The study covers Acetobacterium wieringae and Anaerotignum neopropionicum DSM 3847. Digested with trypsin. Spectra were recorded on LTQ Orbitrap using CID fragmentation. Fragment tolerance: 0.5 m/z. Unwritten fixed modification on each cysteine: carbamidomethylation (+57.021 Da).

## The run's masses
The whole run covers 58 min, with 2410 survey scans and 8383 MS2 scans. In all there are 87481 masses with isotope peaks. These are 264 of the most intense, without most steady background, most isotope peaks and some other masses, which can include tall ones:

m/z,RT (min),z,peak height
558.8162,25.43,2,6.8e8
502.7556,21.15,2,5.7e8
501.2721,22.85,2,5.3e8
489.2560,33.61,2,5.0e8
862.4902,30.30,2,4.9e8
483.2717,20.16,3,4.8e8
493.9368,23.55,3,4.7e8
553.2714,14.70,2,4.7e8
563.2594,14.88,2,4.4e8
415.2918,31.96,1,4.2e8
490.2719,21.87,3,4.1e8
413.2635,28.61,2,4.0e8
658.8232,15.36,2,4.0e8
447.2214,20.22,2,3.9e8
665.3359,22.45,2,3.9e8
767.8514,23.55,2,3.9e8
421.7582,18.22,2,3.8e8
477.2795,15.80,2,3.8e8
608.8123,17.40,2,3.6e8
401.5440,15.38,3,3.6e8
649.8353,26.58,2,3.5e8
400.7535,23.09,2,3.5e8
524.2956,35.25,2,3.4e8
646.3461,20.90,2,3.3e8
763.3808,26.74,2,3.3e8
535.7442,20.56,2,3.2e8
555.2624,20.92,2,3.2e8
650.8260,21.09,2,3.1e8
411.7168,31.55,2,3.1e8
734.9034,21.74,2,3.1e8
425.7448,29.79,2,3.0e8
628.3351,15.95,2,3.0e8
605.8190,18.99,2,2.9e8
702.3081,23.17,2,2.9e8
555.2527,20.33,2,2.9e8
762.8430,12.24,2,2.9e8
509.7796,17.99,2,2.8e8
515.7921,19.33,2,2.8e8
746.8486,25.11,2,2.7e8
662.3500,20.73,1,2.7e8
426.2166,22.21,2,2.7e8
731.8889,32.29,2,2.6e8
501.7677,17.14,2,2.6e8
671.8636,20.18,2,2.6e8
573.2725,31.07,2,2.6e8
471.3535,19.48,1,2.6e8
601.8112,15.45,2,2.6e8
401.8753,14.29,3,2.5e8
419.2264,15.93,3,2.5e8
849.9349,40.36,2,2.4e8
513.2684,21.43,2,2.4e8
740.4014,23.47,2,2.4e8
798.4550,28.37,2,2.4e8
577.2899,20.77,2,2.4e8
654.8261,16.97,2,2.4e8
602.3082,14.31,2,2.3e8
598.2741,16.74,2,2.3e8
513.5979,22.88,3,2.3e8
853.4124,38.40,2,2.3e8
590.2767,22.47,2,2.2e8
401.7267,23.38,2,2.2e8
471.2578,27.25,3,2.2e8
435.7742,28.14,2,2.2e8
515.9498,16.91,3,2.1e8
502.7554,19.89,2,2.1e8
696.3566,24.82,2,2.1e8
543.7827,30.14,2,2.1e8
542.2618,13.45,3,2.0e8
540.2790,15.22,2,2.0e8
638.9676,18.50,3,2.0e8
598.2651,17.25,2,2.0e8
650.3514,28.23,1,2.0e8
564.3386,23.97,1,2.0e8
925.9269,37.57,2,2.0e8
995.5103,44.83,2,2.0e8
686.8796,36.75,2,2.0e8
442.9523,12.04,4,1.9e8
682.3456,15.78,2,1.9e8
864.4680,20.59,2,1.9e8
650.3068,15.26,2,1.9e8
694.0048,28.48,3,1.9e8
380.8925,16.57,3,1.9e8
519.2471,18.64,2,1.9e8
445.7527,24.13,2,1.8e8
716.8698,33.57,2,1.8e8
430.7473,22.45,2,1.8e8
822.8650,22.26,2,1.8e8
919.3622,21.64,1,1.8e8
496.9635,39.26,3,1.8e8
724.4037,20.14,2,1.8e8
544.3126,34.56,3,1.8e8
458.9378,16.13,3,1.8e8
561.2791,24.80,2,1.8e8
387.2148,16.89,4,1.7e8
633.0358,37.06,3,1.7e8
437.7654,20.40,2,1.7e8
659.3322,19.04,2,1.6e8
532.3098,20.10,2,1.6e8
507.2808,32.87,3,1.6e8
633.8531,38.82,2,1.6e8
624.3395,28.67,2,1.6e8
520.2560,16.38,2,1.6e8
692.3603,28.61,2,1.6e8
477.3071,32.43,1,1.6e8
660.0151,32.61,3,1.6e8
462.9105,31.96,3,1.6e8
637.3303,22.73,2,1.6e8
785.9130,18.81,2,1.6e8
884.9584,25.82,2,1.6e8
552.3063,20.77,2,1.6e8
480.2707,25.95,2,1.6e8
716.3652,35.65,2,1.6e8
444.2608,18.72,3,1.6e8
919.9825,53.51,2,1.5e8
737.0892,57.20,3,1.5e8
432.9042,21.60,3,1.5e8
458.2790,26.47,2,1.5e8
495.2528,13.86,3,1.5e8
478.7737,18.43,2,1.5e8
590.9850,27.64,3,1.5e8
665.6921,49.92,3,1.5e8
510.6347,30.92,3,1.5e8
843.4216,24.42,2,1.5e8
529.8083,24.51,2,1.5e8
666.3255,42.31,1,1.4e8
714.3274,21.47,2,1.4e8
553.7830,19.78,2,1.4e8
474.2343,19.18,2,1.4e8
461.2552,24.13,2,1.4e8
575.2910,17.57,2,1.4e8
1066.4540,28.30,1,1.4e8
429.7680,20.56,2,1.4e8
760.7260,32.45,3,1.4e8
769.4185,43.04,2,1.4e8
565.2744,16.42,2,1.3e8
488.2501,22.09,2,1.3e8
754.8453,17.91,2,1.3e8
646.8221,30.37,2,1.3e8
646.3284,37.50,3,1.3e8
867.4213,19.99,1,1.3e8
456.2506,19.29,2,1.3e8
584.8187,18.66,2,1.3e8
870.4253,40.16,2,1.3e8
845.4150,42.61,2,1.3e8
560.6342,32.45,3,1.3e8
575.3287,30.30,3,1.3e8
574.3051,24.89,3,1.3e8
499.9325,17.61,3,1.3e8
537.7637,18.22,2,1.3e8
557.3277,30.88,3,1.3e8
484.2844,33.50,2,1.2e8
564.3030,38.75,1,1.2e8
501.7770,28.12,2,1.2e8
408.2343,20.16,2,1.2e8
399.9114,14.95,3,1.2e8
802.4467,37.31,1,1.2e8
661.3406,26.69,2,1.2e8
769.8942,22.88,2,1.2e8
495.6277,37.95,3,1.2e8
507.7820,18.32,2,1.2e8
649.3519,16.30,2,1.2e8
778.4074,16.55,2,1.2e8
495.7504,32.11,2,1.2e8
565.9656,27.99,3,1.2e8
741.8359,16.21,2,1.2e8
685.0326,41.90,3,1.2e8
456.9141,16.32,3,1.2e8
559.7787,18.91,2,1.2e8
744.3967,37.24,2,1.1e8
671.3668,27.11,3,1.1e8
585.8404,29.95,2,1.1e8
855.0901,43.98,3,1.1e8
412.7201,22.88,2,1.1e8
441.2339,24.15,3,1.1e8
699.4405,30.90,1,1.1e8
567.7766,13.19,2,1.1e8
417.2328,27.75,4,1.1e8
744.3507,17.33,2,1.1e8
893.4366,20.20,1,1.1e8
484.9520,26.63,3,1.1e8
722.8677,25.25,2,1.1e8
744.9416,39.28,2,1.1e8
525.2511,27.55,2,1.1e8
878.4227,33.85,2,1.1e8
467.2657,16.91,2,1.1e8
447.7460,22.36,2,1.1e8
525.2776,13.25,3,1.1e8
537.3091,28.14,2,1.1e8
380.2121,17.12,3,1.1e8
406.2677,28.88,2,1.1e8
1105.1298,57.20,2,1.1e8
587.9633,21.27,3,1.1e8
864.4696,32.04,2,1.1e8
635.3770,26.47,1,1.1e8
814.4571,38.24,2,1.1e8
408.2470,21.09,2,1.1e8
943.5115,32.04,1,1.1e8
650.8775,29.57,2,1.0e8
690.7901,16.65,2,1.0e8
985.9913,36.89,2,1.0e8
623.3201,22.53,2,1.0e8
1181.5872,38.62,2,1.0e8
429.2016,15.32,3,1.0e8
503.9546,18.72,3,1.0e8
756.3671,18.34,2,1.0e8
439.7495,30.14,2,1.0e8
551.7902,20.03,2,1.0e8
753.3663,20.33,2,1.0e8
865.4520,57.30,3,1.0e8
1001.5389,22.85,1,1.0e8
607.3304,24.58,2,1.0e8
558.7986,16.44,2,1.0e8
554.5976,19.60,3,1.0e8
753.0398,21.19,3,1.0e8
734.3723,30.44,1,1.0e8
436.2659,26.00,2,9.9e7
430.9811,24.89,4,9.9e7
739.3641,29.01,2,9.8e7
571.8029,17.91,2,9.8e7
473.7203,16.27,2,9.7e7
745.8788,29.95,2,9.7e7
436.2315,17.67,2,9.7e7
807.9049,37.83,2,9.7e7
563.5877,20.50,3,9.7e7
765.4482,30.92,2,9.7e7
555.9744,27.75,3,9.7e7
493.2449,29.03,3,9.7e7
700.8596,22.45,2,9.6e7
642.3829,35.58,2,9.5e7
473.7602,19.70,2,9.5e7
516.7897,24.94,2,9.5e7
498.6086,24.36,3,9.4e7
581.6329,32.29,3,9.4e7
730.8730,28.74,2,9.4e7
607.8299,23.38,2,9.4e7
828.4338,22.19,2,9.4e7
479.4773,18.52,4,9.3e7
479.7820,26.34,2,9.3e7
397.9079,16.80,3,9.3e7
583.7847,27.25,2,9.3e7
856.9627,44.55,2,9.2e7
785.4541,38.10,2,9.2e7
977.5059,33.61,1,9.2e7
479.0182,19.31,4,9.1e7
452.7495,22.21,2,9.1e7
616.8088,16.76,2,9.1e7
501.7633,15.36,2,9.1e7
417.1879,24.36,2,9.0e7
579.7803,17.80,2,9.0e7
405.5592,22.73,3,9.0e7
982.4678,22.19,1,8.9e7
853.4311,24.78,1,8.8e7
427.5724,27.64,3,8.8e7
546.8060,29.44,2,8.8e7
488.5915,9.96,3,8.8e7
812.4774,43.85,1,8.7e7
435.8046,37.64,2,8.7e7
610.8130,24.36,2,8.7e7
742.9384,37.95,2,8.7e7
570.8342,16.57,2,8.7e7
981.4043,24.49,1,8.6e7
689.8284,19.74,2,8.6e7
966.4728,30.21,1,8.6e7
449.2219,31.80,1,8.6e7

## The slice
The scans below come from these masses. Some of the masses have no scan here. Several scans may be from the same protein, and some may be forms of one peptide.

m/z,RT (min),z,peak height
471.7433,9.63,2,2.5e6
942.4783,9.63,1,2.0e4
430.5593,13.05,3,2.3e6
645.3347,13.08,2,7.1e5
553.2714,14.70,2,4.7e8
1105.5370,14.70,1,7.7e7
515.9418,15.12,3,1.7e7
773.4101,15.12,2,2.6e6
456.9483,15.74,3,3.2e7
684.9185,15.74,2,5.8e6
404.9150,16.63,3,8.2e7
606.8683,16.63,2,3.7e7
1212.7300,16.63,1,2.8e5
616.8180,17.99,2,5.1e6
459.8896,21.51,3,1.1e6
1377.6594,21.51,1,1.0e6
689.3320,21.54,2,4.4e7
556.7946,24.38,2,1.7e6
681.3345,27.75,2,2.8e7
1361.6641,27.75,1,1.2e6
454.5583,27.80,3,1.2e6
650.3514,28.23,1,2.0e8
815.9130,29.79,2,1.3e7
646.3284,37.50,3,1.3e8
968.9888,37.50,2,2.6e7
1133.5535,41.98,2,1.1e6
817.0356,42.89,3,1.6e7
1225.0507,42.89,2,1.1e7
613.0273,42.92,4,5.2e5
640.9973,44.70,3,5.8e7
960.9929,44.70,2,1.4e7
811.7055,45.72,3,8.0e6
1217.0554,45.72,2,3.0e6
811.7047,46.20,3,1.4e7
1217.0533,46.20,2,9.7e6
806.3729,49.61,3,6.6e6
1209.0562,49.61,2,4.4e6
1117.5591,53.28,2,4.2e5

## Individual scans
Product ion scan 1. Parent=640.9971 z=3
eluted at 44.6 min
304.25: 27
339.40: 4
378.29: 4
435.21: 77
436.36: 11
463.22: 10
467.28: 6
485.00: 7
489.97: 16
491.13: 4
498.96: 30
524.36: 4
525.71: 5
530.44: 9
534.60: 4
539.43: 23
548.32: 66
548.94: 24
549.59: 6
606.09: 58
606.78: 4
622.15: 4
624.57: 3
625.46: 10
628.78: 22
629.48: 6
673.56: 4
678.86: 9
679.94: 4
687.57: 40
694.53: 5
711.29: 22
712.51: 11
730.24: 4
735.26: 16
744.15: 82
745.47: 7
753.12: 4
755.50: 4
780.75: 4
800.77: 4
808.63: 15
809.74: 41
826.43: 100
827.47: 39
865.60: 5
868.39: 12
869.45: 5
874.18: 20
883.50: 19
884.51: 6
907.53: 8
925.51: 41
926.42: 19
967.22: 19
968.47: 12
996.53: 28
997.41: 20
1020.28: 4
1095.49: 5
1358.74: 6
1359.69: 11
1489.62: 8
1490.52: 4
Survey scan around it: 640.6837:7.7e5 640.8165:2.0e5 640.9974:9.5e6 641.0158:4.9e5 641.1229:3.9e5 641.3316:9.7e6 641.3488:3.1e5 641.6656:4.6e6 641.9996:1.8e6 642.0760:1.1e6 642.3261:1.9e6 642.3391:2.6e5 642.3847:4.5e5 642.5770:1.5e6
Hits:
1. KPIQTADEIVDYLMER | confident, 99%
Peak identities: y2 (304.25); b3 (339.40); y3 (435.21); y3 isotope (436.36); y7^2+ (463.22); b4 (467.28); b9-H2O^2+ (489.97); b9^2+ (498.96); b10-H2O^2+ (539.43); y4 (548.32); b11^2+ (606.09); b12^2+ (687.57); y5 (711.29); b13-H2O^2+ or b13-NH3^2+ (735.26); b13^2+ (744.15); b14^2+ (809.74); y6 (826.43); y6 isotope (827.47); b15^2+ (874.18); b8 (883.50); b8 isotope (884.51); y7-H2O (907.53); y7 (925.51); y7 isotope (926.42); b9 (996.53); b9 isotope (997.41)

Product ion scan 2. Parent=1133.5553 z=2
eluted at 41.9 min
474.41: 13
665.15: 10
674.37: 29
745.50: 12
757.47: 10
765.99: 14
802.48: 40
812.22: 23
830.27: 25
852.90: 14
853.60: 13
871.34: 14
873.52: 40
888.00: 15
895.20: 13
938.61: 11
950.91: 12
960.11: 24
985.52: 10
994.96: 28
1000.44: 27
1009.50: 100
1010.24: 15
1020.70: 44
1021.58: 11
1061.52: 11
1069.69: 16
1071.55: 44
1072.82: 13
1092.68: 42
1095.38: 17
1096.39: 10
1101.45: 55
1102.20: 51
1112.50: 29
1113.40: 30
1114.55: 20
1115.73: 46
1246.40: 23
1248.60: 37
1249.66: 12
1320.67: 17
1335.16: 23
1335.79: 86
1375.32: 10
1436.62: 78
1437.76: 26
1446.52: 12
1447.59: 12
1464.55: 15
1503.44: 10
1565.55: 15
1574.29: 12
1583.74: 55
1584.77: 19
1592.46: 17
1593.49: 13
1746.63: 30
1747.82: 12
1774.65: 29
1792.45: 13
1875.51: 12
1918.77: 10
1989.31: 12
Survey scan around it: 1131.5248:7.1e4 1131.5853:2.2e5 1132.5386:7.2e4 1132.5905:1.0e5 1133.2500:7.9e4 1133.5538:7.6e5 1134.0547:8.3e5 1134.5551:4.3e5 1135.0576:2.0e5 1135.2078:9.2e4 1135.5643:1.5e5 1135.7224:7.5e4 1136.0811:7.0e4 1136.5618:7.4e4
Hits:
1. TFVGDYM(ox)TSIDM(ox)AGASITLLK | confident, 99%
Peak identities: y4 (474.41); b6-H2O (665.15); y6 (674.37); y7 (745.50); y8 (802.48); b7-H2O (812.22); b7 (830.27); y9 (873.52); y18-H2O^2+ (950.91); y18^2+ (960.11); b9-H2O or y19-H2O^2+ (1000.44); y19^2+ (1009.50); y10 (1020.70); y10 isotope (1021.58); b10-H2O (1113.40); b10-H2O isotope (1114.55); b11 (1246.40); y12 (1248.60); y12 isotope (1249.66); y13 (1335.79); y14 (1436.62); y14 isotope (1437.76); b13-H2O (1446.52); b13-H2O isotope (1447.59); b13 (1464.55); y15 (1583.74); y15 isotope (1584.77); b15 (1592.46); b15 isotope (1593.49); y16 (1746.63); y16 isotope (1747.82); b17-H2O (1774.65); y18 (1918.77)

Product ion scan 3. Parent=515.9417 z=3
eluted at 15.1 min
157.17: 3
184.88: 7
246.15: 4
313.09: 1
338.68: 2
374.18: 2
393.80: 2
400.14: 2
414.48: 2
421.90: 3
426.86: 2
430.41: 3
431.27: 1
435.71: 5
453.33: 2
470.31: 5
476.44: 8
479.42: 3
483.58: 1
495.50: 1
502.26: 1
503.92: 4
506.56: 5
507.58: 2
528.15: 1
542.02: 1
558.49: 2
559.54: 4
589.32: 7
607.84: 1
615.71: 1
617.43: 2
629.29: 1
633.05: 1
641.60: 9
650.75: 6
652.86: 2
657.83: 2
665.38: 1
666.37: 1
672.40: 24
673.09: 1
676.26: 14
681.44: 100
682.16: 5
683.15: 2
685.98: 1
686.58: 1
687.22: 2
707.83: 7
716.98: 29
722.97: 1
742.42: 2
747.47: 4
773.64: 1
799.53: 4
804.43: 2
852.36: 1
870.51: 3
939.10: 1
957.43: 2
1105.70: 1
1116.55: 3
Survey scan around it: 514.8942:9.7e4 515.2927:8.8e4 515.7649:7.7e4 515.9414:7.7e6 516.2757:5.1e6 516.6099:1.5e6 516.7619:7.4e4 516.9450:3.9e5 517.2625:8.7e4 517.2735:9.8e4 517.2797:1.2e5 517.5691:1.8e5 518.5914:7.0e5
Hits:
1. IAGAKAETGASLDDVK | confident, 99%
Peak identities: y2 (246.15); y8-H2O^2+ (393.80); b10-H2O^2+ (426.86); b11-H2O^2+ (470.31); y4 (476.44); b11^2+ (479.42); y5 (589.32); b7 (641.60); b14^2+ (650.75); y14-H2O^2+ (672.40); y6 (676.26); y14^2+ (681.44); y15^2+ (716.98); y7 (747.47); b9 (799.53); y8 (804.43); b10 (870.51)

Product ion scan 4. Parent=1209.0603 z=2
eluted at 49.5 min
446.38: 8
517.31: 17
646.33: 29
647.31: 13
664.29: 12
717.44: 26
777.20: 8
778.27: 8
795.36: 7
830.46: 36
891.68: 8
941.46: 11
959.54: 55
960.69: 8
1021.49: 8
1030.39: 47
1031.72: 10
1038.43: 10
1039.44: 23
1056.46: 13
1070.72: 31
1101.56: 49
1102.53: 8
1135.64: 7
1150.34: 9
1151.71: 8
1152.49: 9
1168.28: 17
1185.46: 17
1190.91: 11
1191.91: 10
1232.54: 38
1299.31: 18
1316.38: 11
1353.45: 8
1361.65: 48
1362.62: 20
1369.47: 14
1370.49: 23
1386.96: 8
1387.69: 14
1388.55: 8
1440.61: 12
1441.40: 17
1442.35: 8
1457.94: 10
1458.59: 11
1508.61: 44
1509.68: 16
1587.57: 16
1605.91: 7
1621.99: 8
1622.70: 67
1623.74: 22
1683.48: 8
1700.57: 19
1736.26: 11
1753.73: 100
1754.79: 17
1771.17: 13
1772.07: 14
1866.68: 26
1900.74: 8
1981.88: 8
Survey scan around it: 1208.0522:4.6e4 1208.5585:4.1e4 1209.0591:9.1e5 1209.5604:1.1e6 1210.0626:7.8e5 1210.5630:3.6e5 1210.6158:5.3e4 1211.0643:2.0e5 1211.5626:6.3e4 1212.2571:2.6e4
Hits:
1. NYTGDIMNFEMAAELAEAEGIK | confident, 99%
Peak identities: y5 (517.31); y6 (646.33); b6 (664.29); y7 (717.44); b7-H2O (777.20); b7 (795.36); y8 (830.46); y9-H2O (941.46); y9 (959.54); y9 isotope (960.69); y10 (1030.39); b9-H2O (1038.43); b9-NH3 (1039.44); b9 (1056.46); y20^2+ (1070.72); y11 (1101.56); y11 isotope (1102.53); y21^2+ (1152.49); b10-NH3 (1168.28); b10 (1185.46); y12 (1232.54); b11 (1316.38); y13 (1361.65); y13 isotope (1362.62); b12-H2O (1369.47); b12-NH3 (1370.49); b13-H2O (1440.61); b13 (1458.59); y14 (1508.61); y14 isotope (1509.68); b14 (1587.57); y15 (1622.70); y15 isotope (1623.74); b15 (1700.57); y16 (1753.73); y16 isotope (1754.79); b17 (1900.74); y18 (1981.88)

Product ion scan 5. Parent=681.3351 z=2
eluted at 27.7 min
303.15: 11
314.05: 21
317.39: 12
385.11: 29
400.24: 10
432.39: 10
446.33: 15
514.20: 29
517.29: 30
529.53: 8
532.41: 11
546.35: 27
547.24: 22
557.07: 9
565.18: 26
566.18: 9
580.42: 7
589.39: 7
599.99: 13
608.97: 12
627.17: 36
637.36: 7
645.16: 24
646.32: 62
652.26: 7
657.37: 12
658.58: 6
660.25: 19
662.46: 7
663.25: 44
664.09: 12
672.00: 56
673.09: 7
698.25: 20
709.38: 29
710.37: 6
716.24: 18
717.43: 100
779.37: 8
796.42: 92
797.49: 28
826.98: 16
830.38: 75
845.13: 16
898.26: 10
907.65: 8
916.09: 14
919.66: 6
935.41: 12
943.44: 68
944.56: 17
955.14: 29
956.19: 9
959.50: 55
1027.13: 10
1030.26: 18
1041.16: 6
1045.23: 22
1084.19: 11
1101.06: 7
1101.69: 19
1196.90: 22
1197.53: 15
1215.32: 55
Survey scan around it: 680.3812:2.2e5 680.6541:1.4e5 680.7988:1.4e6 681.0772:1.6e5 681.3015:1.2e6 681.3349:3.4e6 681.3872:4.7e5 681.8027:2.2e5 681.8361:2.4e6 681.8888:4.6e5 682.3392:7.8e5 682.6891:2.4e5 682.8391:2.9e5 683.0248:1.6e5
Relative to scan 4, this peptide measures about 1055.45 Da lighter. The peaks in common include that scan's y5, y6, y7, y8, y9 and y11. Moved by the same mass: scan 4's b14 to 532.41 (b5 here), b15 to 645.16 (b6 here).
Hits:
1. EMAAELAEAEGIK | confident, 99%
Peak identities: b3-H2O (314.05); y3 (317.39); b4-H2O (385.11); y4 (446.33); b5-H2O (514.20); y5 (517.29); b5 (532.41); b6-H2O (627.17); b6 (645.16); y6 (646.32); p-H2O^2+ (672.00); b7-H2O (698.25); b7 (716.24); y7 (717.43); y8 (830.38); b9-H2O (898.26); y9 (959.50); y11 (1101.69); b12-H2O (1197.53); b12 (1215.32)

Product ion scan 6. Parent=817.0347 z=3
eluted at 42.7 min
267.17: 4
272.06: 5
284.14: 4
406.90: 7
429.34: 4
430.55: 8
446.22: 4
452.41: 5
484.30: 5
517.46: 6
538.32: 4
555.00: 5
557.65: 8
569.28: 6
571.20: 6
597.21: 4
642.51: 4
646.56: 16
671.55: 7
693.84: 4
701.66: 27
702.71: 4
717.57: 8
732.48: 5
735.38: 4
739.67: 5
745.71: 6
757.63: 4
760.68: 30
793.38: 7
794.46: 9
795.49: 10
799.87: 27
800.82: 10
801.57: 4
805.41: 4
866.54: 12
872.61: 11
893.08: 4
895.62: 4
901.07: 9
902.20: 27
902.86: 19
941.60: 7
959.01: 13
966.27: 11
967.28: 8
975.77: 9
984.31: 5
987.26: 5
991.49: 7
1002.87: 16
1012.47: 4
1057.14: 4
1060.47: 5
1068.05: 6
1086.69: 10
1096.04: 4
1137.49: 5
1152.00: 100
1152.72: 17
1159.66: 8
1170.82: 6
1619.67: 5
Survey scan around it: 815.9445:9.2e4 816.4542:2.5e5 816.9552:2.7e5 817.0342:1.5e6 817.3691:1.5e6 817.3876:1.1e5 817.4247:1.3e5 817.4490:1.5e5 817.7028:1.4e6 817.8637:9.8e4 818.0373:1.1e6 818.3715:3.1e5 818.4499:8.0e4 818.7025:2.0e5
Against scan 4, the neutral mass is about 31.98 Da heavier. Shared peaks include that scan's y5, y6 and y7. Shifted by that mass: scan 4's b14 to 1619.67.
Hits:
1. NYTGDIM(ox)NFEM(ox)AAELAEAEGIK | probable, 90%
Peak identities: y4-NH3 (429.34); y4 (446.22); y5 (517.46); y6 (646.56); b12-H2O^2+ (701.66); y7 (717.57); b7-H2O (793.38); b7-NH3 (794.46); b14-H2O^2+ (801.57); b16^2+ (902.86); b18^2+ (1002.87); y20^2+ or b20-H2O^2+ (1086.69); b21^2+ (1152.00); b14 (1619.67)

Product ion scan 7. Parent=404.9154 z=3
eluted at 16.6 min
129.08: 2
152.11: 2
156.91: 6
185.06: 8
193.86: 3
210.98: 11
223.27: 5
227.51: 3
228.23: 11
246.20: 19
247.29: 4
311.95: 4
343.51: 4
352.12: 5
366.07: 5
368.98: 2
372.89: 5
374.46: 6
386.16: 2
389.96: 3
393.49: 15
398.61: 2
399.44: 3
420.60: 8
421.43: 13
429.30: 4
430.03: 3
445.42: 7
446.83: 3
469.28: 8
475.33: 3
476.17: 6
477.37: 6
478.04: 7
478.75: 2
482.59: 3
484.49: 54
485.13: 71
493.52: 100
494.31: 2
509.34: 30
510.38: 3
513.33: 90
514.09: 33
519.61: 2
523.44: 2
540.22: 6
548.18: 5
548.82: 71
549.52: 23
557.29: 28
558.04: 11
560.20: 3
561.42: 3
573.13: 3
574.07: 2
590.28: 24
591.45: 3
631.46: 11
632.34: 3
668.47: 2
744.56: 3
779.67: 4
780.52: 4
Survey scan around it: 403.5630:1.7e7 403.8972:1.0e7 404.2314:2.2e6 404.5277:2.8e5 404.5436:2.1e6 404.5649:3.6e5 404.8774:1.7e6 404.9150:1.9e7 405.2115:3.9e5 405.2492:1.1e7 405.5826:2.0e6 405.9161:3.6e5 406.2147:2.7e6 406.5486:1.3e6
Hits:
1. VQQILADKGIK | confident, 99%
Peak identities: b2 (228.23); y7^2+ (372.89); y4 (445.42); b4 (469.28); y9-H2O^2+ (484.49); y9^2+ (493.52); y10^2+ (557.29); y6 (631.46); y6 isotope (632.34); y7 (744.56)

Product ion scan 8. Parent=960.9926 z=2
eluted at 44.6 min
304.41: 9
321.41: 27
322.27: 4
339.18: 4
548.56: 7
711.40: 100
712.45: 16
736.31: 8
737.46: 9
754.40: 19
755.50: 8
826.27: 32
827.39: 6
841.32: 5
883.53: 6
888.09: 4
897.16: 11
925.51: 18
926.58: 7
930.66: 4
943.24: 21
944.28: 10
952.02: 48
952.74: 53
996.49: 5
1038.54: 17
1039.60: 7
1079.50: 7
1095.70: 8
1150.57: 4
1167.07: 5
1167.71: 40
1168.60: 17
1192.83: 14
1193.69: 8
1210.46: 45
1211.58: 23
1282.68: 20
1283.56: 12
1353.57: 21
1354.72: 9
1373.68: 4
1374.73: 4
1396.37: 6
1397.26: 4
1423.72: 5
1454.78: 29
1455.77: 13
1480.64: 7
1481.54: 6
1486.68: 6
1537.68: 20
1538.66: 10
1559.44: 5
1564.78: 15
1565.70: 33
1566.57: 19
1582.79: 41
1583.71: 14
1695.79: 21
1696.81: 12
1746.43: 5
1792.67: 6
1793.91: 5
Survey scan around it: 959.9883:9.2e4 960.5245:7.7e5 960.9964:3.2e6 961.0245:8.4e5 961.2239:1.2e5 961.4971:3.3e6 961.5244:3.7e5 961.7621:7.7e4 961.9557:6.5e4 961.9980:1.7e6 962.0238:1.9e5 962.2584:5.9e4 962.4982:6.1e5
Same neutral mass as scan 1, at another charge and at about the same time. The peaks in common include scan 1's b3, b8, b9, y2, y5, y6 and y7.
Hits:
1. KPIQTADEIVDYLMER | confident, 99%
Peak identities: y2 (304.41); b3-H2O (321.41); b3 (339.18); y5 (711.40); y5 isotope (712.45); b7-H2O (736.31); b7-NH3 (737.46); b7 (754.40); b7 isotope (755.50); y6 (826.27); y6 isotope (827.39); b8 (883.53); y15-H2O^2+ (888.09); y15^2+ (897.16); y7 (925.51); y7 isotope (926.58); p-H2O^2+ (952.02); b9 (996.49); y8 (1038.54); y8 isotope (1039.60); b10 (1095.70); y9-NH3 (1150.57); y9 (1167.71); y9 isotope (1168.60); b11-H2O (1192.83); b11 (1210.46); b11 isotope (1211.58); y10 (1282.68); y10 isotope (1283.56); y11 (1353.57); y11 isotope (1354.72); b12 (1373.68); b12 isotope (1374.73); y12 (1454.78); y12 isotope (1455.77); b13 (1486.68); y13-H2O (1564.78); y13-NH3 (1565.70); y13-NH3 isotope (1566.57); y13 (1582.79); y13 isotope (1583.71); y14 (1695.79); y14 isotope (1696.81)

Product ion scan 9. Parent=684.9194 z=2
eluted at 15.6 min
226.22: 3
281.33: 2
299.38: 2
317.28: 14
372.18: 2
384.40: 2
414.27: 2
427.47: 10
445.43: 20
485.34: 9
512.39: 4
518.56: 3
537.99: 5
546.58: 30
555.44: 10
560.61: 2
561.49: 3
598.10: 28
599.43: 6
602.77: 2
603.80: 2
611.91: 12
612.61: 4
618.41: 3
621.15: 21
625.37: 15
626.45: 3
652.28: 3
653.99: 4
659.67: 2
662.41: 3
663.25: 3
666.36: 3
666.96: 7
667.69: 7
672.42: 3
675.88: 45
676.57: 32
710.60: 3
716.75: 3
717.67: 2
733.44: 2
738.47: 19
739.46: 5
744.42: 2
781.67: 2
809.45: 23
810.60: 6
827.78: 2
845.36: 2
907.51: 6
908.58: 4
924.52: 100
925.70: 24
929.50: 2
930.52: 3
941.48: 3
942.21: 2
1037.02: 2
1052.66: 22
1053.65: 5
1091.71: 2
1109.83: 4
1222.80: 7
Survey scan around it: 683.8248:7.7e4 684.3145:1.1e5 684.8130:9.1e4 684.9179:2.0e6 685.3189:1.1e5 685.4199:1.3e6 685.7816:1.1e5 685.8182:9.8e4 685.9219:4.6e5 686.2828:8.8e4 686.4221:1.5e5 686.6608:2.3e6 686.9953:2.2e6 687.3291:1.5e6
Relative to scan 7, this peptide measures about 156.10 Da heavier. The peaks in common include that scan's y4 and y7. Moved by the same mass: that scan's b2 to 384.40 (b3 here), b4 to 625.37 (b5 here).
Hits:
1. RVQQILADKGIK | confident, 99%
Peak identities: y3 (317.28); b3 (384.40); y4-H2O (427.47); y4 (445.43); b4 (512.39); b10-H2O^2+ (546.58); b10^2+ (555.44); y11-H2O^2+ (598.10); b11^2+ (611.91); b5 (625.37); b5 isotope (626.45); p-H2O^2+ (675.88); b6 (738.47); b6 isotope (739.46); y7 (744.42); b7 (809.45); b7 isotope (810.60); b8-NH3 (907.51); b8-NH3 isotope (908.58); b8 (924.52); b8 isotope (925.70); b9 (1052.66); b9 isotope (1053.65); b10-H2O (1091.71); b11 (1222.80)

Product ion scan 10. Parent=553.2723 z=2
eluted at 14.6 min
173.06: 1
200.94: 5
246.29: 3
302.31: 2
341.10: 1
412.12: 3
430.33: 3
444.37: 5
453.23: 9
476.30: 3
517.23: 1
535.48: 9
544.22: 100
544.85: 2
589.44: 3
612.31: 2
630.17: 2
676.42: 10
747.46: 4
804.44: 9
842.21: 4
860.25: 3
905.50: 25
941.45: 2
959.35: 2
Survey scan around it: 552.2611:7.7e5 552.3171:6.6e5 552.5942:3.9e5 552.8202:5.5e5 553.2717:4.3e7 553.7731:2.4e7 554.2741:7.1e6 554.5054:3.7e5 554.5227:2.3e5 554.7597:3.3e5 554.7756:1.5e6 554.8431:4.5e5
Relative to scan 3, the neutral mass is about 440.27 Da lighter. Shared peaks include scan 3's y2, y4, y5, y6, y7 and y8. Shifted by that mass: scan 3's b7 to 200.94 (b2 here), b10 to 430.33 (b5 here).
Hits:
1. AETGASLDDVK | confident, 99%
Peak identities: a2 (173.06); b2 (200.94); y2 (246.29); b5-H2O (412.12); b5 (430.33); y9-H2O^2+ (444.37); y9^2+ (453.23); y4 (476.30); b6 (517.23); p-H2O^2+ (544.22); y5 (589.44); b7-H2O (612.31); y6 (676.42); y7 (747.46); y8 (804.44); b9-H2O (842.21); b9 (860.25); y9 (905.50); b10-H2O (941.45); b10 (959.35)

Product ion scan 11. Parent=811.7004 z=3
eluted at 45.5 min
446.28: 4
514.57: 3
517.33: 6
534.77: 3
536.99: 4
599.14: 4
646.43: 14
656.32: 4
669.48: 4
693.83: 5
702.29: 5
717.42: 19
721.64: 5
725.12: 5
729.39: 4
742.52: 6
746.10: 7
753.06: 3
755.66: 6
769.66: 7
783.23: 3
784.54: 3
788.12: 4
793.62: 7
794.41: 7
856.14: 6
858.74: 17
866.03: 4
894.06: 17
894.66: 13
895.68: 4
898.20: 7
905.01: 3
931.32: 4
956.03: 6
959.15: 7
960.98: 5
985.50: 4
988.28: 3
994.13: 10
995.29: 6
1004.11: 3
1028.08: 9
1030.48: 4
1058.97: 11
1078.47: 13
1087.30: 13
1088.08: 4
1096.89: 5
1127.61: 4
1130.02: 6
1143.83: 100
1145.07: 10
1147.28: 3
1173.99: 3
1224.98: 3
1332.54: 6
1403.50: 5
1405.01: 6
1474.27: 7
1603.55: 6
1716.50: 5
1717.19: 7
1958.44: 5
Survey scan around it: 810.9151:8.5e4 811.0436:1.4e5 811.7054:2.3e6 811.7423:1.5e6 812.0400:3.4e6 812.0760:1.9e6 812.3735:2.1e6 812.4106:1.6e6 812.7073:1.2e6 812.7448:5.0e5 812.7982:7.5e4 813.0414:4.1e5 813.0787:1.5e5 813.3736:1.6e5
Against scan 6, the neutral mass is about 16.00 Da lighter. Shared peaks include scan 6's y4, y5, y6 and y7. Moved by the same mass, divided by the ion's charge: that scan's b14 to 1603.55, b16^2+ to 894.66, b21^2+ to 1143.83.
Hits:
1. NYTGDIM(ox)NFEMAAELAEAEGIK | probable, 85%
2. NYTGDIMNFEM(ox)AAELAEAEGIK | unlikely, 5%
The peaks do not settle the modification site.
Peak identities under the best match: y4 (446.28); y5 (517.33); y6 (646.43); b12^2+ (702.29); y7 (717.42); b7-NH3 (794.41); b15^2+ (858.74); b16^2+ (894.66); b17^2+ (959.15); b18-H2O^2+ (985.50); b18^2+ (994.13); y19^2+ (1028.08); y10 (1030.48); b19^2+ (1058.97); y20^2+ or b20-H2O^2+ (1078.47); b20^2+ (1087.30); b21^2+ (1143.83); b11 (1332.54); b12 (1403.50); b14 (1603.55)

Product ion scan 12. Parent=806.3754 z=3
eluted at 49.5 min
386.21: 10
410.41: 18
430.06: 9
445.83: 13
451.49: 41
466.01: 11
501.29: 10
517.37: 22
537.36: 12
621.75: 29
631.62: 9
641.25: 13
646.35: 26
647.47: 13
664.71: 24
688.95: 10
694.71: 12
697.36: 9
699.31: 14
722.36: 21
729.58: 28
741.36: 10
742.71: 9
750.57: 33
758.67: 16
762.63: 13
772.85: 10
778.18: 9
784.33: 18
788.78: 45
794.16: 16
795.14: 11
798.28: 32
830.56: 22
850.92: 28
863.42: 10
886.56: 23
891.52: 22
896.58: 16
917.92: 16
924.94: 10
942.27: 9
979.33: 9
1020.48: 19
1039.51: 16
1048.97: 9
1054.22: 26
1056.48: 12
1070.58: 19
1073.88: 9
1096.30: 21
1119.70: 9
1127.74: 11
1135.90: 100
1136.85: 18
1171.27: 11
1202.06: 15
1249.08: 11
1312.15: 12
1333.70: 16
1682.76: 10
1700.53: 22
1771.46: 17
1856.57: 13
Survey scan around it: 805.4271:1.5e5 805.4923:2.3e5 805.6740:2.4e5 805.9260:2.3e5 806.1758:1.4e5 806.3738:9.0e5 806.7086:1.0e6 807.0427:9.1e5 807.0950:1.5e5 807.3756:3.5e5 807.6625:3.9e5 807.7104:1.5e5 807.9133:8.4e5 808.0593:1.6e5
Same neutral mass as scan 4, at another charge and at about the same time. Recurring here: scan 4's b9, y5, y6 and y8.
Hits:
1. NYTGDIMNFEMAAELAEAEGIK | probable, 90%
Peak identities: y5 (517.37); y6 (646.35); y6 isotope (647.47); b12^2+ (694.71); y7-H2O (699.31); y8 (830.56); b15^2+ (850.92); b16^2+ (886.56); y19^2+ (1020.48); b9-NH3 (1039.51); b9 (1056.48); y20^2+ or b20-H2O^2+ (1070.58); b21^2+ (1135.90); b15-H2O (1682.76)

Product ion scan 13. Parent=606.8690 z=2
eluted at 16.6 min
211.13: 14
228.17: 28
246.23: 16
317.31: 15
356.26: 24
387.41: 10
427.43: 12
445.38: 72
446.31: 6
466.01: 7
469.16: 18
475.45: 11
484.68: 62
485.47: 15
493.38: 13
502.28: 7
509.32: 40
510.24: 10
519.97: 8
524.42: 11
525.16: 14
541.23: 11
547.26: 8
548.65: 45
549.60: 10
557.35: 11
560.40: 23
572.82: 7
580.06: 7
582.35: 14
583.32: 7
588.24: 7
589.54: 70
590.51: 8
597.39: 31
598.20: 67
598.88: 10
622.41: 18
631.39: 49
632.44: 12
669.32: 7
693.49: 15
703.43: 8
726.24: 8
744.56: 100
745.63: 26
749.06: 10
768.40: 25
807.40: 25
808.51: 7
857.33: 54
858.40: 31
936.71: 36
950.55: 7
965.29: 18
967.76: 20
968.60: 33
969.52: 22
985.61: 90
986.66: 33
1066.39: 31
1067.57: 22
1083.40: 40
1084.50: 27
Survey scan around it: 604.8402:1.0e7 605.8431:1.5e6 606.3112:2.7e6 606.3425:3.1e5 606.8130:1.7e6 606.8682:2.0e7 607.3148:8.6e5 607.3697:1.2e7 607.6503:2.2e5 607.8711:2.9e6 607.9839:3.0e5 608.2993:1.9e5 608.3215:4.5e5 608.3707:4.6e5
Same neutral mass as scan 7, at another charge and at about the same time. Shared peaks include that scan's b2, b4, y4, y6, y7, y9^2+ and y10^2+.
Hits:
1. VQQILADKGIK | confident, 99%
Peak identities: b2-NH3 (211.13); b2 (228.17); y3 (317.31); b3 (356.26); y4 (445.38); y4 isotope (446.31); b4 (469.16); y9^2+ (493.38); y10^2+ (557.35); y5 (560.40); b5 (582.35); b5 isotope (583.32); p-H2O^2+ (598.20); y6 (631.39); y6 isotope (632.44); y7 (744.56); y7 isotope (745.63); b7 (768.40); y9 (985.61); y9 isotope (986.66)

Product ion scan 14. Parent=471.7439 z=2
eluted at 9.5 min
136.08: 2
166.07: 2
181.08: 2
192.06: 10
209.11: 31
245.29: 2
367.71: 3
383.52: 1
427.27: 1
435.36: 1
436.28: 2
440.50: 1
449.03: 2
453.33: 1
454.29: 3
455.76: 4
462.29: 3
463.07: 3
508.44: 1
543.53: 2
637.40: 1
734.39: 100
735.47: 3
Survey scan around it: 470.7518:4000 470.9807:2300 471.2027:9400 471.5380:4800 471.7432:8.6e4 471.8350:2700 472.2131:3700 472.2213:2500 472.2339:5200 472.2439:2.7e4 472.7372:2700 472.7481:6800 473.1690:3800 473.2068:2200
Hits:
1. AHPEYVAR | confident, 99%
Peak identities: a2 (181.08); b2-NH3 (192.06); b2 (209.11); y6^2+ (367.71); y7^2+ (436.28); y6 (734.39); y6 isotope (735.47)

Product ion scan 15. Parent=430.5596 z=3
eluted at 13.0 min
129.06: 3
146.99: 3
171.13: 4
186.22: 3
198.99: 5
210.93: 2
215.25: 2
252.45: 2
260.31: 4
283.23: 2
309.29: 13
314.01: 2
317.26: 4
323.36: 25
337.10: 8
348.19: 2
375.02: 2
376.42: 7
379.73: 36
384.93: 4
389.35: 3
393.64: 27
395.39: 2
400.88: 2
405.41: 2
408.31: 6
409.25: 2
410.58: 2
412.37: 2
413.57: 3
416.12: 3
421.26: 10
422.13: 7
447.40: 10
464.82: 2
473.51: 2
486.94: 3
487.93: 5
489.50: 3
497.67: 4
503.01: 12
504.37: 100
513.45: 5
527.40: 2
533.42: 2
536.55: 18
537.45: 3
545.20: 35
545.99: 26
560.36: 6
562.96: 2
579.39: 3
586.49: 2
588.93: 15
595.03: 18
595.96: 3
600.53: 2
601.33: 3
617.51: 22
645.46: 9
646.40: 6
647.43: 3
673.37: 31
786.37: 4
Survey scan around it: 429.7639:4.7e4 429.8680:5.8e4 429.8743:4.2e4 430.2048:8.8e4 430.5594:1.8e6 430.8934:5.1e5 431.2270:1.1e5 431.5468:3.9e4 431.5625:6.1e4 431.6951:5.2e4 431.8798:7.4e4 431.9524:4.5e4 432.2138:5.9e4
Hits:
1. IGKDCVIGANSR | confident, 99%
Peak identities: y6^2+ (309.29); b6^2+ (337.10); y3 (376.42); y4 (447.40); y5 (504.37); y10^2+ (560.36); y11^2+ (588.93); y6 (617.51); a6 (645.46); b6 (673.37)

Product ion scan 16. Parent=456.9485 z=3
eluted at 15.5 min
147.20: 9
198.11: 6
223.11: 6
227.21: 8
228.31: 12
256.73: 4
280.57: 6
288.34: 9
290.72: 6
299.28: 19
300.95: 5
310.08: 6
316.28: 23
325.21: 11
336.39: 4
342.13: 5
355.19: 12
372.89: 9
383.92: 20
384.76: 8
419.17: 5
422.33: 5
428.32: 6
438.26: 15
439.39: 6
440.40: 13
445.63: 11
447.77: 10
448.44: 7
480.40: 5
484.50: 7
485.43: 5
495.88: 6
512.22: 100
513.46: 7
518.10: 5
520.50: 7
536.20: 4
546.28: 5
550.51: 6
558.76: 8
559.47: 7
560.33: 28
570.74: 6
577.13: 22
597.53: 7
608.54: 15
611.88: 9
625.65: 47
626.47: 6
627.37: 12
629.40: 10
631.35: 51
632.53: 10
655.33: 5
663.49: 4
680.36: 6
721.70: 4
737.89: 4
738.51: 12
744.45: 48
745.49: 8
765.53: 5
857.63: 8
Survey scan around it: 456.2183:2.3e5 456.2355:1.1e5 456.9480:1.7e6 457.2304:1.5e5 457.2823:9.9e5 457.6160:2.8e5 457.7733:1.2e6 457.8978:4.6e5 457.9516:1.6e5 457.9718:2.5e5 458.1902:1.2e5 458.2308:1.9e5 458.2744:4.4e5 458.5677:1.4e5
Same neutral mass as scan 9, in a different charge state and at about the same time. The peaks in common include scan 9's b4, b5, b6, b11^2+ and y7.
Hits:
1. RVQQILADKGIK | confident, 99%
Peak identities: y1 (147.20); a2 (228.31); y3-H2O (299.28); y6^2+ (316.28); y7^2+ (372.89); y4-NH3 (428.32); b4 (512.22); y5 (560.33); b11^2+ (611.88); b5 (625.65); b5 isotope (626.47); y6 (631.35); y6 isotope (632.53); b6 (738.51); y7 (744.45); y7 isotope (745.49); y8 (857.63)

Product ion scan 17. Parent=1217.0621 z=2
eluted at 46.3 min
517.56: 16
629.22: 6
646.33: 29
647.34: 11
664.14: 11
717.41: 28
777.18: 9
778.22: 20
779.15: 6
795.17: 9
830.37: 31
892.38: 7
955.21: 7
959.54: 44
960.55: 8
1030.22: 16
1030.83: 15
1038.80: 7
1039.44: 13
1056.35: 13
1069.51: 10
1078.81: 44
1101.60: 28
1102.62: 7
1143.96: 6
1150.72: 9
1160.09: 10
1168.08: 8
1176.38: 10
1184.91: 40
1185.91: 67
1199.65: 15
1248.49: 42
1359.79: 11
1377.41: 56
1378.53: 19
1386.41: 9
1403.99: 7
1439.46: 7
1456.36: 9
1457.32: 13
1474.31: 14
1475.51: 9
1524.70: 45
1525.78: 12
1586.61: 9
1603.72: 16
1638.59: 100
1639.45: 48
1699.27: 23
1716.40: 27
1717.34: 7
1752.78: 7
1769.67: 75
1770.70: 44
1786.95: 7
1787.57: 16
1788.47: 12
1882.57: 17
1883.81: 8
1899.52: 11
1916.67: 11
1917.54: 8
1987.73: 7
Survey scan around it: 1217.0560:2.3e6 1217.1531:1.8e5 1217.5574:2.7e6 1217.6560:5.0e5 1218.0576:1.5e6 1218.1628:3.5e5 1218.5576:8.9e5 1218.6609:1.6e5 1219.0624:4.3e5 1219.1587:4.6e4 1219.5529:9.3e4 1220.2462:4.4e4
Same neutral mass as scan 11, in a different charge state. A modification may sit on another residue here, which would move the fragments between the two sites. Recurring here: that scan's b14, y6, y7 and y10.
Hits:
1. NYTGDIMNFEM(ox)AAELAEAEGIK | probable, 90%
Peak identities: y6-NH3 (629.22); y6 (646.33); y6 isotope (647.34); b6 (664.14); y7 (717.41); b7-H2O (777.18); b7-NH3 (778.22); b7-NH3 isotope (779.15); b7 (795.17); y8 (830.37); b8-NH3 (892.38); y9 (959.54); y9 isotope (960.55); y10 (1030.22); b9-NH3 (1039.44); b9 (1056.35); y20-H2O^2+ (1069.51); y20^2+ (1078.81); y11 (1101.60); y11 isotope (1102.62); y21^2+ (1160.09); y12 (1248.49); y13 (1377.41); y13 isotope (1378.53); b12-NH3 (1386.41); b13-H2O (1456.36); b13 (1474.31); y14 (1524.70); y14 isotope (1525.78); b14-NH3 (1586.61); b14 (1603.72); y15 (1638.59); y15 isotope (1639.45); b15 (1716.40); b15 isotope (1717.34); y16-NH3 (1752.78); y16 (1769.67); y16 isotope (1770.70); b16 (1787.57); b16 isotope (1788.47); y17 (1882.57); b17 (1916.67); b17 isotope (1917.54); b18 (1987.73)

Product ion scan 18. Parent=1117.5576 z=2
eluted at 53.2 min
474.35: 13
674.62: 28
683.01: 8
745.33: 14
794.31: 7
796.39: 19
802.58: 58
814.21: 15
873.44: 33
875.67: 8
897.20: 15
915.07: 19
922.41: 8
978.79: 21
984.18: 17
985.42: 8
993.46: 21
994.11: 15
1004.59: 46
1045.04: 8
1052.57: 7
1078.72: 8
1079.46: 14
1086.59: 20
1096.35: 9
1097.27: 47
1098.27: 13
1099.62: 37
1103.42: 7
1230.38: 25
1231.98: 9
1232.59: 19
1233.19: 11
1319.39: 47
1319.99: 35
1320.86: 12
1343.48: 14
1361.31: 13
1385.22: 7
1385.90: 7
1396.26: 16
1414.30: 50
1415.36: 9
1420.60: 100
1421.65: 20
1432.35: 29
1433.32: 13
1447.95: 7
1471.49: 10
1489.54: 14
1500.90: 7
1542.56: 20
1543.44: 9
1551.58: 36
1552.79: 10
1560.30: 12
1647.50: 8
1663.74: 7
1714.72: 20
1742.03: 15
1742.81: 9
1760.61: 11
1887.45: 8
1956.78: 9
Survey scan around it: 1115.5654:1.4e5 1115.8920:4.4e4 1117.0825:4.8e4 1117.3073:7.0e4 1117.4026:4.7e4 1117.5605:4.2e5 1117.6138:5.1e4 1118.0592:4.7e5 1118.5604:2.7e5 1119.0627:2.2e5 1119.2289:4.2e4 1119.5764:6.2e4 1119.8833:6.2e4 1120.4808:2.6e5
Compared with scan 2, the neutral mass is about 32.00 Da lighter. Shared peaks include scan 2's y4, y7, y8 and y9. Moved by the same mass, divided by the ion's charge: that scan's b13 to 1432.35, b15 to 1560.30, y15 to 1551.58, y16 to 1714.72, y19^2+ to 993.46.
Hits:
1. TFVGDYMTSIDMAGASITLLK | confident, 99%
Peak identities: y4 (474.35); b6 (683.01); y7 (745.33); y8 (802.58); b7 (814.21); y9 (873.44); b8-H2O (897.20); b8 (915.07); b9-H2O (984.18); y19^2+ (993.46); y10 (1004.59); b10-H2O (1097.27); b10-H2O isotope (1098.27); b11 (1230.38); y12 (1232.59); y13 (1319.39); b12-H2O (1343.48); b12 (1361.31); y14 (1420.60); y14 isotope (1421.65); b13 (1432.35); b13 isotope (1433.32); b14-H2O (1471.49); b14 (1489.54); b15-H2O (1542.56); b15-H2O isotope (1543.44); y15 (1551.58); b15 (1560.30); b16 (1647.50); y16 (1714.72); b17 (1760.61); b19-H2O (1956.78)

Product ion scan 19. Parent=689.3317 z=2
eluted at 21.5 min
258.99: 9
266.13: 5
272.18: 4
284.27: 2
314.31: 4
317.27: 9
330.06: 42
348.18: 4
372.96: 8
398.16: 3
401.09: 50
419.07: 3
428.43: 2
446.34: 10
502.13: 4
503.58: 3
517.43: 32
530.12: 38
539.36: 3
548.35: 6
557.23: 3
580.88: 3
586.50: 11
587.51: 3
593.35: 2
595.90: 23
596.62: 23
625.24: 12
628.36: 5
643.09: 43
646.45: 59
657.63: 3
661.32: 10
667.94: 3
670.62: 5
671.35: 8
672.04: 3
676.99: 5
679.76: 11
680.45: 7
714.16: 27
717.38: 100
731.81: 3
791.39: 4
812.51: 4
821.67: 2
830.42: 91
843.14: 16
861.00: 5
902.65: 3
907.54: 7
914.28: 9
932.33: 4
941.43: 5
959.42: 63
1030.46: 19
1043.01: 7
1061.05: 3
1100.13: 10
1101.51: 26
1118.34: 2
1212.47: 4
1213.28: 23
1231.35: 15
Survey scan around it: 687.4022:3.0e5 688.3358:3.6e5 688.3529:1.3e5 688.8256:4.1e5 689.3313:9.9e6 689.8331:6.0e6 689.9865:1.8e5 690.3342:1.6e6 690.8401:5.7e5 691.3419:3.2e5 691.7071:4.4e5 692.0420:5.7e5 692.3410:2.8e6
Relative to scan 5, the neutral mass is about 15.99 Da heavier. Recurring here: that scan's y3, y4, y5, y6, y7, y8, y9 and y11. Moved by the same mass: scan 5's b5 to 548.35, b6 to 661.32, b12 to 1231.35.
Hits:
1. EM(ox)AAELAEAEGIK | confident, 99%
Peak identities: b2-H2O (258.99); y3 (317.27); b3-H2O (330.06); b3 (348.18); b4-H2O (401.09); b4 (419.07); y4 (446.34); y5 (517.43); b5-H2O (530.12); b5 (548.35); y12^2+ (625.24); y6-H2O (628.36); y6 (646.45); b6 (661.32); p-H2O^2+ (680.45); b7-H2O (714.16); y7 (717.38); y8-H2O (812.51); y8 (830.42); b9-H2O (914.28); b9 (932.33); y9-H2O (941.43); y9 (959.42); y10 (1030.46); y11 (1101.51); b11 (1118.34); b12 (1231.35)

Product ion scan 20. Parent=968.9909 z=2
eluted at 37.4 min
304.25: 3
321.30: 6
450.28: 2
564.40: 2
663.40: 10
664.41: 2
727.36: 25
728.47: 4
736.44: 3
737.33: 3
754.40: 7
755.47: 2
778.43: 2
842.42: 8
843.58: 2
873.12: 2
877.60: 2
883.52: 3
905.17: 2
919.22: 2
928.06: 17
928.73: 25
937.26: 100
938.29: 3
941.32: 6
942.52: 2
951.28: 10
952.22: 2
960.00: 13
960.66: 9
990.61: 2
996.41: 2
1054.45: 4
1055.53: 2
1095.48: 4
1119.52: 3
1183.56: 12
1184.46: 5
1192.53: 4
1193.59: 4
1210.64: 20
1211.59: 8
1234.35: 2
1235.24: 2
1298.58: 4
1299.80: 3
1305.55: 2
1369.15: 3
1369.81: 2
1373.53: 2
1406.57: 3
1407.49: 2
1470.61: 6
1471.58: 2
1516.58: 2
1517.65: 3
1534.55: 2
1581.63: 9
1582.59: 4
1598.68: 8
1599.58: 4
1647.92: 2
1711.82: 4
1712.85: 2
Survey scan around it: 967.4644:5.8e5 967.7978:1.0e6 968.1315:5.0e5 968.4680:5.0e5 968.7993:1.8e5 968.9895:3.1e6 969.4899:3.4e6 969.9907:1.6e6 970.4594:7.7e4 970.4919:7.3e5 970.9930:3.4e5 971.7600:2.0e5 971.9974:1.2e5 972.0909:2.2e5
Against scan 8, the neutral mass is about 16.00 Da heavier. Recurring here: scan 8's b7, b8, b10, b11 and y2. Moved by the same mass: that scan's y5 to 727.36, y6 to 842.42, y7 to 941.32, y8 to 1054.45, y9 to 1183.56.
Hits:
1. KPIQTADEIVDYLM(ox)ER | confident, 99%
Peak identities: y2 (304.25); b3-H2O (321.30); b4-NH3 (450.28); y5 (727.36); y5 isotope (728.47); b7-H2O (736.44); b7-NH3 (737.33); b7 (754.40); b7 isotope (755.47); y6 (842.42); y6 isotope (843.58); b8 (883.52); y15^2+ (905.17); y7 (941.32); p-H2O^2+ (960.00); y8 (1054.45); y8 isotope (1055.53); b10 (1095.48); y9 (1183.56); y9 isotope (1184.46); b11-H2O (1192.53); b11 (1210.64); b11 isotope (1211.59); y10 (1298.58); y12 (1470.61); y12 isotope (1471.58); y13-NH3 (1581.63); y13-NH3 isotope (1582.59); y13 (1598.68); y13 isotope (1599.58); y14 (1711.82); y14 isotope (1712.85)

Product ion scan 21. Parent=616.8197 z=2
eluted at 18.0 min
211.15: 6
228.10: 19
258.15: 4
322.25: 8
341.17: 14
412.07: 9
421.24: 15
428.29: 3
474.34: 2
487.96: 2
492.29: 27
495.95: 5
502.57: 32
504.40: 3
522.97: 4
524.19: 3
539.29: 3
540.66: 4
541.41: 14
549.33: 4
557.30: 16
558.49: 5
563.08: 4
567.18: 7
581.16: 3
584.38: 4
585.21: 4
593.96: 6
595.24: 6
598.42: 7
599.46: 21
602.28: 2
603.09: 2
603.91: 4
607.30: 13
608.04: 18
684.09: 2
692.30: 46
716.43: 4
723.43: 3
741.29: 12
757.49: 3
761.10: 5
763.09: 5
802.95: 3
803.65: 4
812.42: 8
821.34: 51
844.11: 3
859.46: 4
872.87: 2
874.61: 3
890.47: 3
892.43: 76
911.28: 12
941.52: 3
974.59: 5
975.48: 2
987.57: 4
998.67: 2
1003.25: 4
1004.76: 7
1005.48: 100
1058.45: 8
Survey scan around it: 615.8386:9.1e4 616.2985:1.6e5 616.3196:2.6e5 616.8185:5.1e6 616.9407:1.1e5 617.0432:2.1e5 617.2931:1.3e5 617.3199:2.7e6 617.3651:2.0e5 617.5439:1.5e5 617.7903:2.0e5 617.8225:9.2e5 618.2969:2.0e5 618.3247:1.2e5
Hits:
1. VQLAEAEAVM(ox)R | confident, 99%
Peak identities: b2-NH3 (211.15); b2 (228.10); y2 (322.25); b3 (341.17); b4 (412.07); y3 (421.24); y4 (492.29); b5 (541.41); b6-NH3 (595.24); p-H2O^2+ (608.04); y6 (692.30); b7-H2O (723.43); b7 (741.29); b8 (812.42); y7 (821.34); y8 (892.43); y9 (1005.48); b10 (1058.45)

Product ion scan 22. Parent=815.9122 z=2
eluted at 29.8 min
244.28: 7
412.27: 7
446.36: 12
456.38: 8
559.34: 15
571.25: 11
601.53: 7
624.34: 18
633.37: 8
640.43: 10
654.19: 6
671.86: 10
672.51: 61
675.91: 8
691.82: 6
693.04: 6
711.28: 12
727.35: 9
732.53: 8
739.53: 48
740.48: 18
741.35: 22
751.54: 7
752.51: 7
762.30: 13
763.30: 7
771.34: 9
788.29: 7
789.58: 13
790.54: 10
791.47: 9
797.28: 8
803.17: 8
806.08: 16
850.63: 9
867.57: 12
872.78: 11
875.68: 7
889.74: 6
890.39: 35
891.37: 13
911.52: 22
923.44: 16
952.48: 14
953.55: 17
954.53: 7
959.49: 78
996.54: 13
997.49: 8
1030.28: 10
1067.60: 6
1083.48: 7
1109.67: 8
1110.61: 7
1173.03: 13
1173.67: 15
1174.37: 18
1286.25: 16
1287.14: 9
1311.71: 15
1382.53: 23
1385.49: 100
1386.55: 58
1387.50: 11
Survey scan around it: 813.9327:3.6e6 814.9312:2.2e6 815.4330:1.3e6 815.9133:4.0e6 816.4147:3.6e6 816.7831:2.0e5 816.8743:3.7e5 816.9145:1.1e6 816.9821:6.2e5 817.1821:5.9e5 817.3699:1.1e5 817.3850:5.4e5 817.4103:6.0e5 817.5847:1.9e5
Hits:
1. ILKDMAPAAGDEVAVM | confident, 99%
Peak identities: b9^2+ (456.38); b5 (601.53); b6 (672.51); b7-H2O (751.54); b9 (911.52); y10 (959.49); b11 (1083.48); b13 (1311.71)

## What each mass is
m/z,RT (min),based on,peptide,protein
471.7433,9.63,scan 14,AHPEYVAR,phosphoenolpyruvate--glycerone phosphotransferase (A0A1F2PKU9)
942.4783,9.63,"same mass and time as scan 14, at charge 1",AHPEYVAR,phosphoenolpyruvate--glycerone phosphotransferase (A0A1F2PKU9)
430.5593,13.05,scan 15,IGKDCVIGANSR,glmU
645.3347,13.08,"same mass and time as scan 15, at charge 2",IGKDCVIGANSR,glmU
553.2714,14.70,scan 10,AETGASLDDVK,phosphoenolpyruvate--glycerone phosphotransferase (A0A1F2PKU9)
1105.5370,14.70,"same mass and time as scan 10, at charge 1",AETGASLDDVK,phosphoenolpyruvate--glycerone phosphotransferase (A0A1F2PKU9)
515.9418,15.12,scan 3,IAGAKAETGASLDDVK,phosphoenolpyruvate--glycerone phosphotransferase (A0A1F2PKU9)
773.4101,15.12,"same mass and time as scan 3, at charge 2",IAGAKAETGASLDDVK,phosphoenolpyruvate--glycerone phosphotransferase (A0A1F2PKU9)
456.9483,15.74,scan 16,RVQQILADKGIK,phosphoenolpyruvate--glycerone phosphotransferase (A0A1F2PKU9)
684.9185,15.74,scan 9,RVQQILADKGIK,phosphoenolpyruvate--glycerone phosphotransferase (A0A1F2PKU9)
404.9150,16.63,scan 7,VQQILADKGIK,phosphoenolpyruvate--glycerone phosphotransferase (A0A1F2PKU9)
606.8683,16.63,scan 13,VQQILADKGIK,phosphoenolpyruvate--glycerone phosphotransferase (A0A1F2PKU9)
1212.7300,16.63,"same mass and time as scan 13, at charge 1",VQQILADKGIK,phosphoenolpyruvate--glycerone phosphotransferase (A0A1F2PKU9)
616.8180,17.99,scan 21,VQLAEAEAVM(ox)R,glmU
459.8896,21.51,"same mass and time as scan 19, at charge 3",EM(ox)AAELAEAEGIK,phosphoenolpyruvate--glycerone phosphotransferase (A0A1F2PKU9)
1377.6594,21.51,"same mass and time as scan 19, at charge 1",EM(ox)AAELAEAEGIK,phosphoenolpyruvate--glycerone phosphotransferase (A0A1F2PKU9)
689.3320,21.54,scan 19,EM(ox)AAELAEAEGIK,phosphoenolpyruvate--glycerone phosphotransferase (A0A1F2PKU9)
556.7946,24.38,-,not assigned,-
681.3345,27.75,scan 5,EMAAELAEAEGIK,phosphoenolpyruvate--glycerone phosphotransferase (A0A1F2PKU9)
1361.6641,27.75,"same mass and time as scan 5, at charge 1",EMAAELAEAEGIK,phosphoenolpyruvate--glycerone phosphotransferase (A0A1F2PKU9)
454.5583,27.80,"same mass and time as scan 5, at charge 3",EMAAELAEAEGIK,phosphoenolpyruvate--glycerone phosphotransferase (A0A1F2PKU9)
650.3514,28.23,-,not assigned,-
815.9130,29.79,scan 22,ILKDMAPAAGDEVAVM,phosphoenolpyruvate--glycerone phosphotransferase (A0A1F2PKU9)
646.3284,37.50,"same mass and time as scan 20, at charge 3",KPIQTADEIVDYLM(ox)ER,phosphoenolpyruvate--glycerone phosphotransferase (A0A1F2PKU9)
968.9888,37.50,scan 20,KPIQTADEIVDYLM(ox)ER,phosphoenolpyruvate--glycerone phosphotransferase (A0A1F2PKU9)
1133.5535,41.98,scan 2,TFVGDYM(ox)TSIDM(ox)AGASITLLK,phosphoenolpyruvate--glycerone phosphotransferase (A0A1F2PKU9)
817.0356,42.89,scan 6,NYTGDIM(ox)NFEM(ox)AAELAEAEGIK,phosphoenolpyruvate--glycerone phosphotransferase (A0A1F2PKU9)
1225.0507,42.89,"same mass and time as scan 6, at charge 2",NYTGDIM(ox)NFEM(ox)AAELAEAEGIK,phosphoenolpyruvate--glycerone phosphotransferase (A0A1F2PKU9)
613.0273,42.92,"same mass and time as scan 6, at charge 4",NYTGDIM(ox)NFEM(ox)AAELAEAEGIK,phosphoenolpyruvate--glycerone phosphotransferase (A0A1F2PKU9)
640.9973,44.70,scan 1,KPIQTADEIVDYLMER,phosphoenolpyruvate--glycerone phosphotransferase (A0A1F2PKU9)
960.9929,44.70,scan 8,KPIQTADEIVDYLMER,phosphoenolpyruvate--glycerone phosphotransferase (A0A1F2PKU9)
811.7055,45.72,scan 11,NYTGDIM(ox)NFEMAAELAEAEGIK (site uncertain),phosphoenolpyruvate--glycerone phosphotransferase (A0A1F2PKU9)
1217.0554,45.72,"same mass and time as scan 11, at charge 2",NYTGDIM(ox)NFEMAAELAEAEGIK (site uncertain),phosphoenolpyruvate--glycerone phosphotransferase (A0A1F2PKU9)
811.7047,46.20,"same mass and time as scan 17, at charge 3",NYTGDIMNFEM(ox)AAELAEAEGIK,phosphoenolpyruvate--glycerone phosphotransferase (A0A1F2PKU9)
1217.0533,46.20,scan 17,NYTGDIMNFEM(ox)AAELAEAEGIK,phosphoenolpyruvate--glycerone phosphotransferase (A0A1F2PKU9)
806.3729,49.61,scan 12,NYTGDIMNFEMAAELAEAEGIK,phosphoenolpyruvate--glycerone phosphotransferase (A0A1F2PKU9)
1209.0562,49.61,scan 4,NYTGDIMNFEMAAELAEAEGIK,phosphoenolpyruvate--glycerone phosphotransferase (A0A1F2PKU9)
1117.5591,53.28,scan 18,TFVGDYMTSIDMAGASITLLK,phosphoenolpyruvate--glycerone phosphotransferase (A0A1F2PKU9)

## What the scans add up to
- Scans 1, 2, 3, 4, 5, 6, 7, 8, 9, 10, 11, 12, 13, 14, 16, 17, 18, 19, 20 and 22: 10 peptides of phosphoenolpyruvate--glycerone phosphotransferase (dhaK_1, A0A1F2PKU9). These scans cover residues 22-29, 105-126, 159-174, 226-257, 275-286 and 290-310 of its 331 residues.
- Scans 15 and 21: 2 peptides of Bifunctional protein GlmU (glmU, A0A5D0WJR2). These scans cover residues 235-245 and 291-302 of its 456 residues.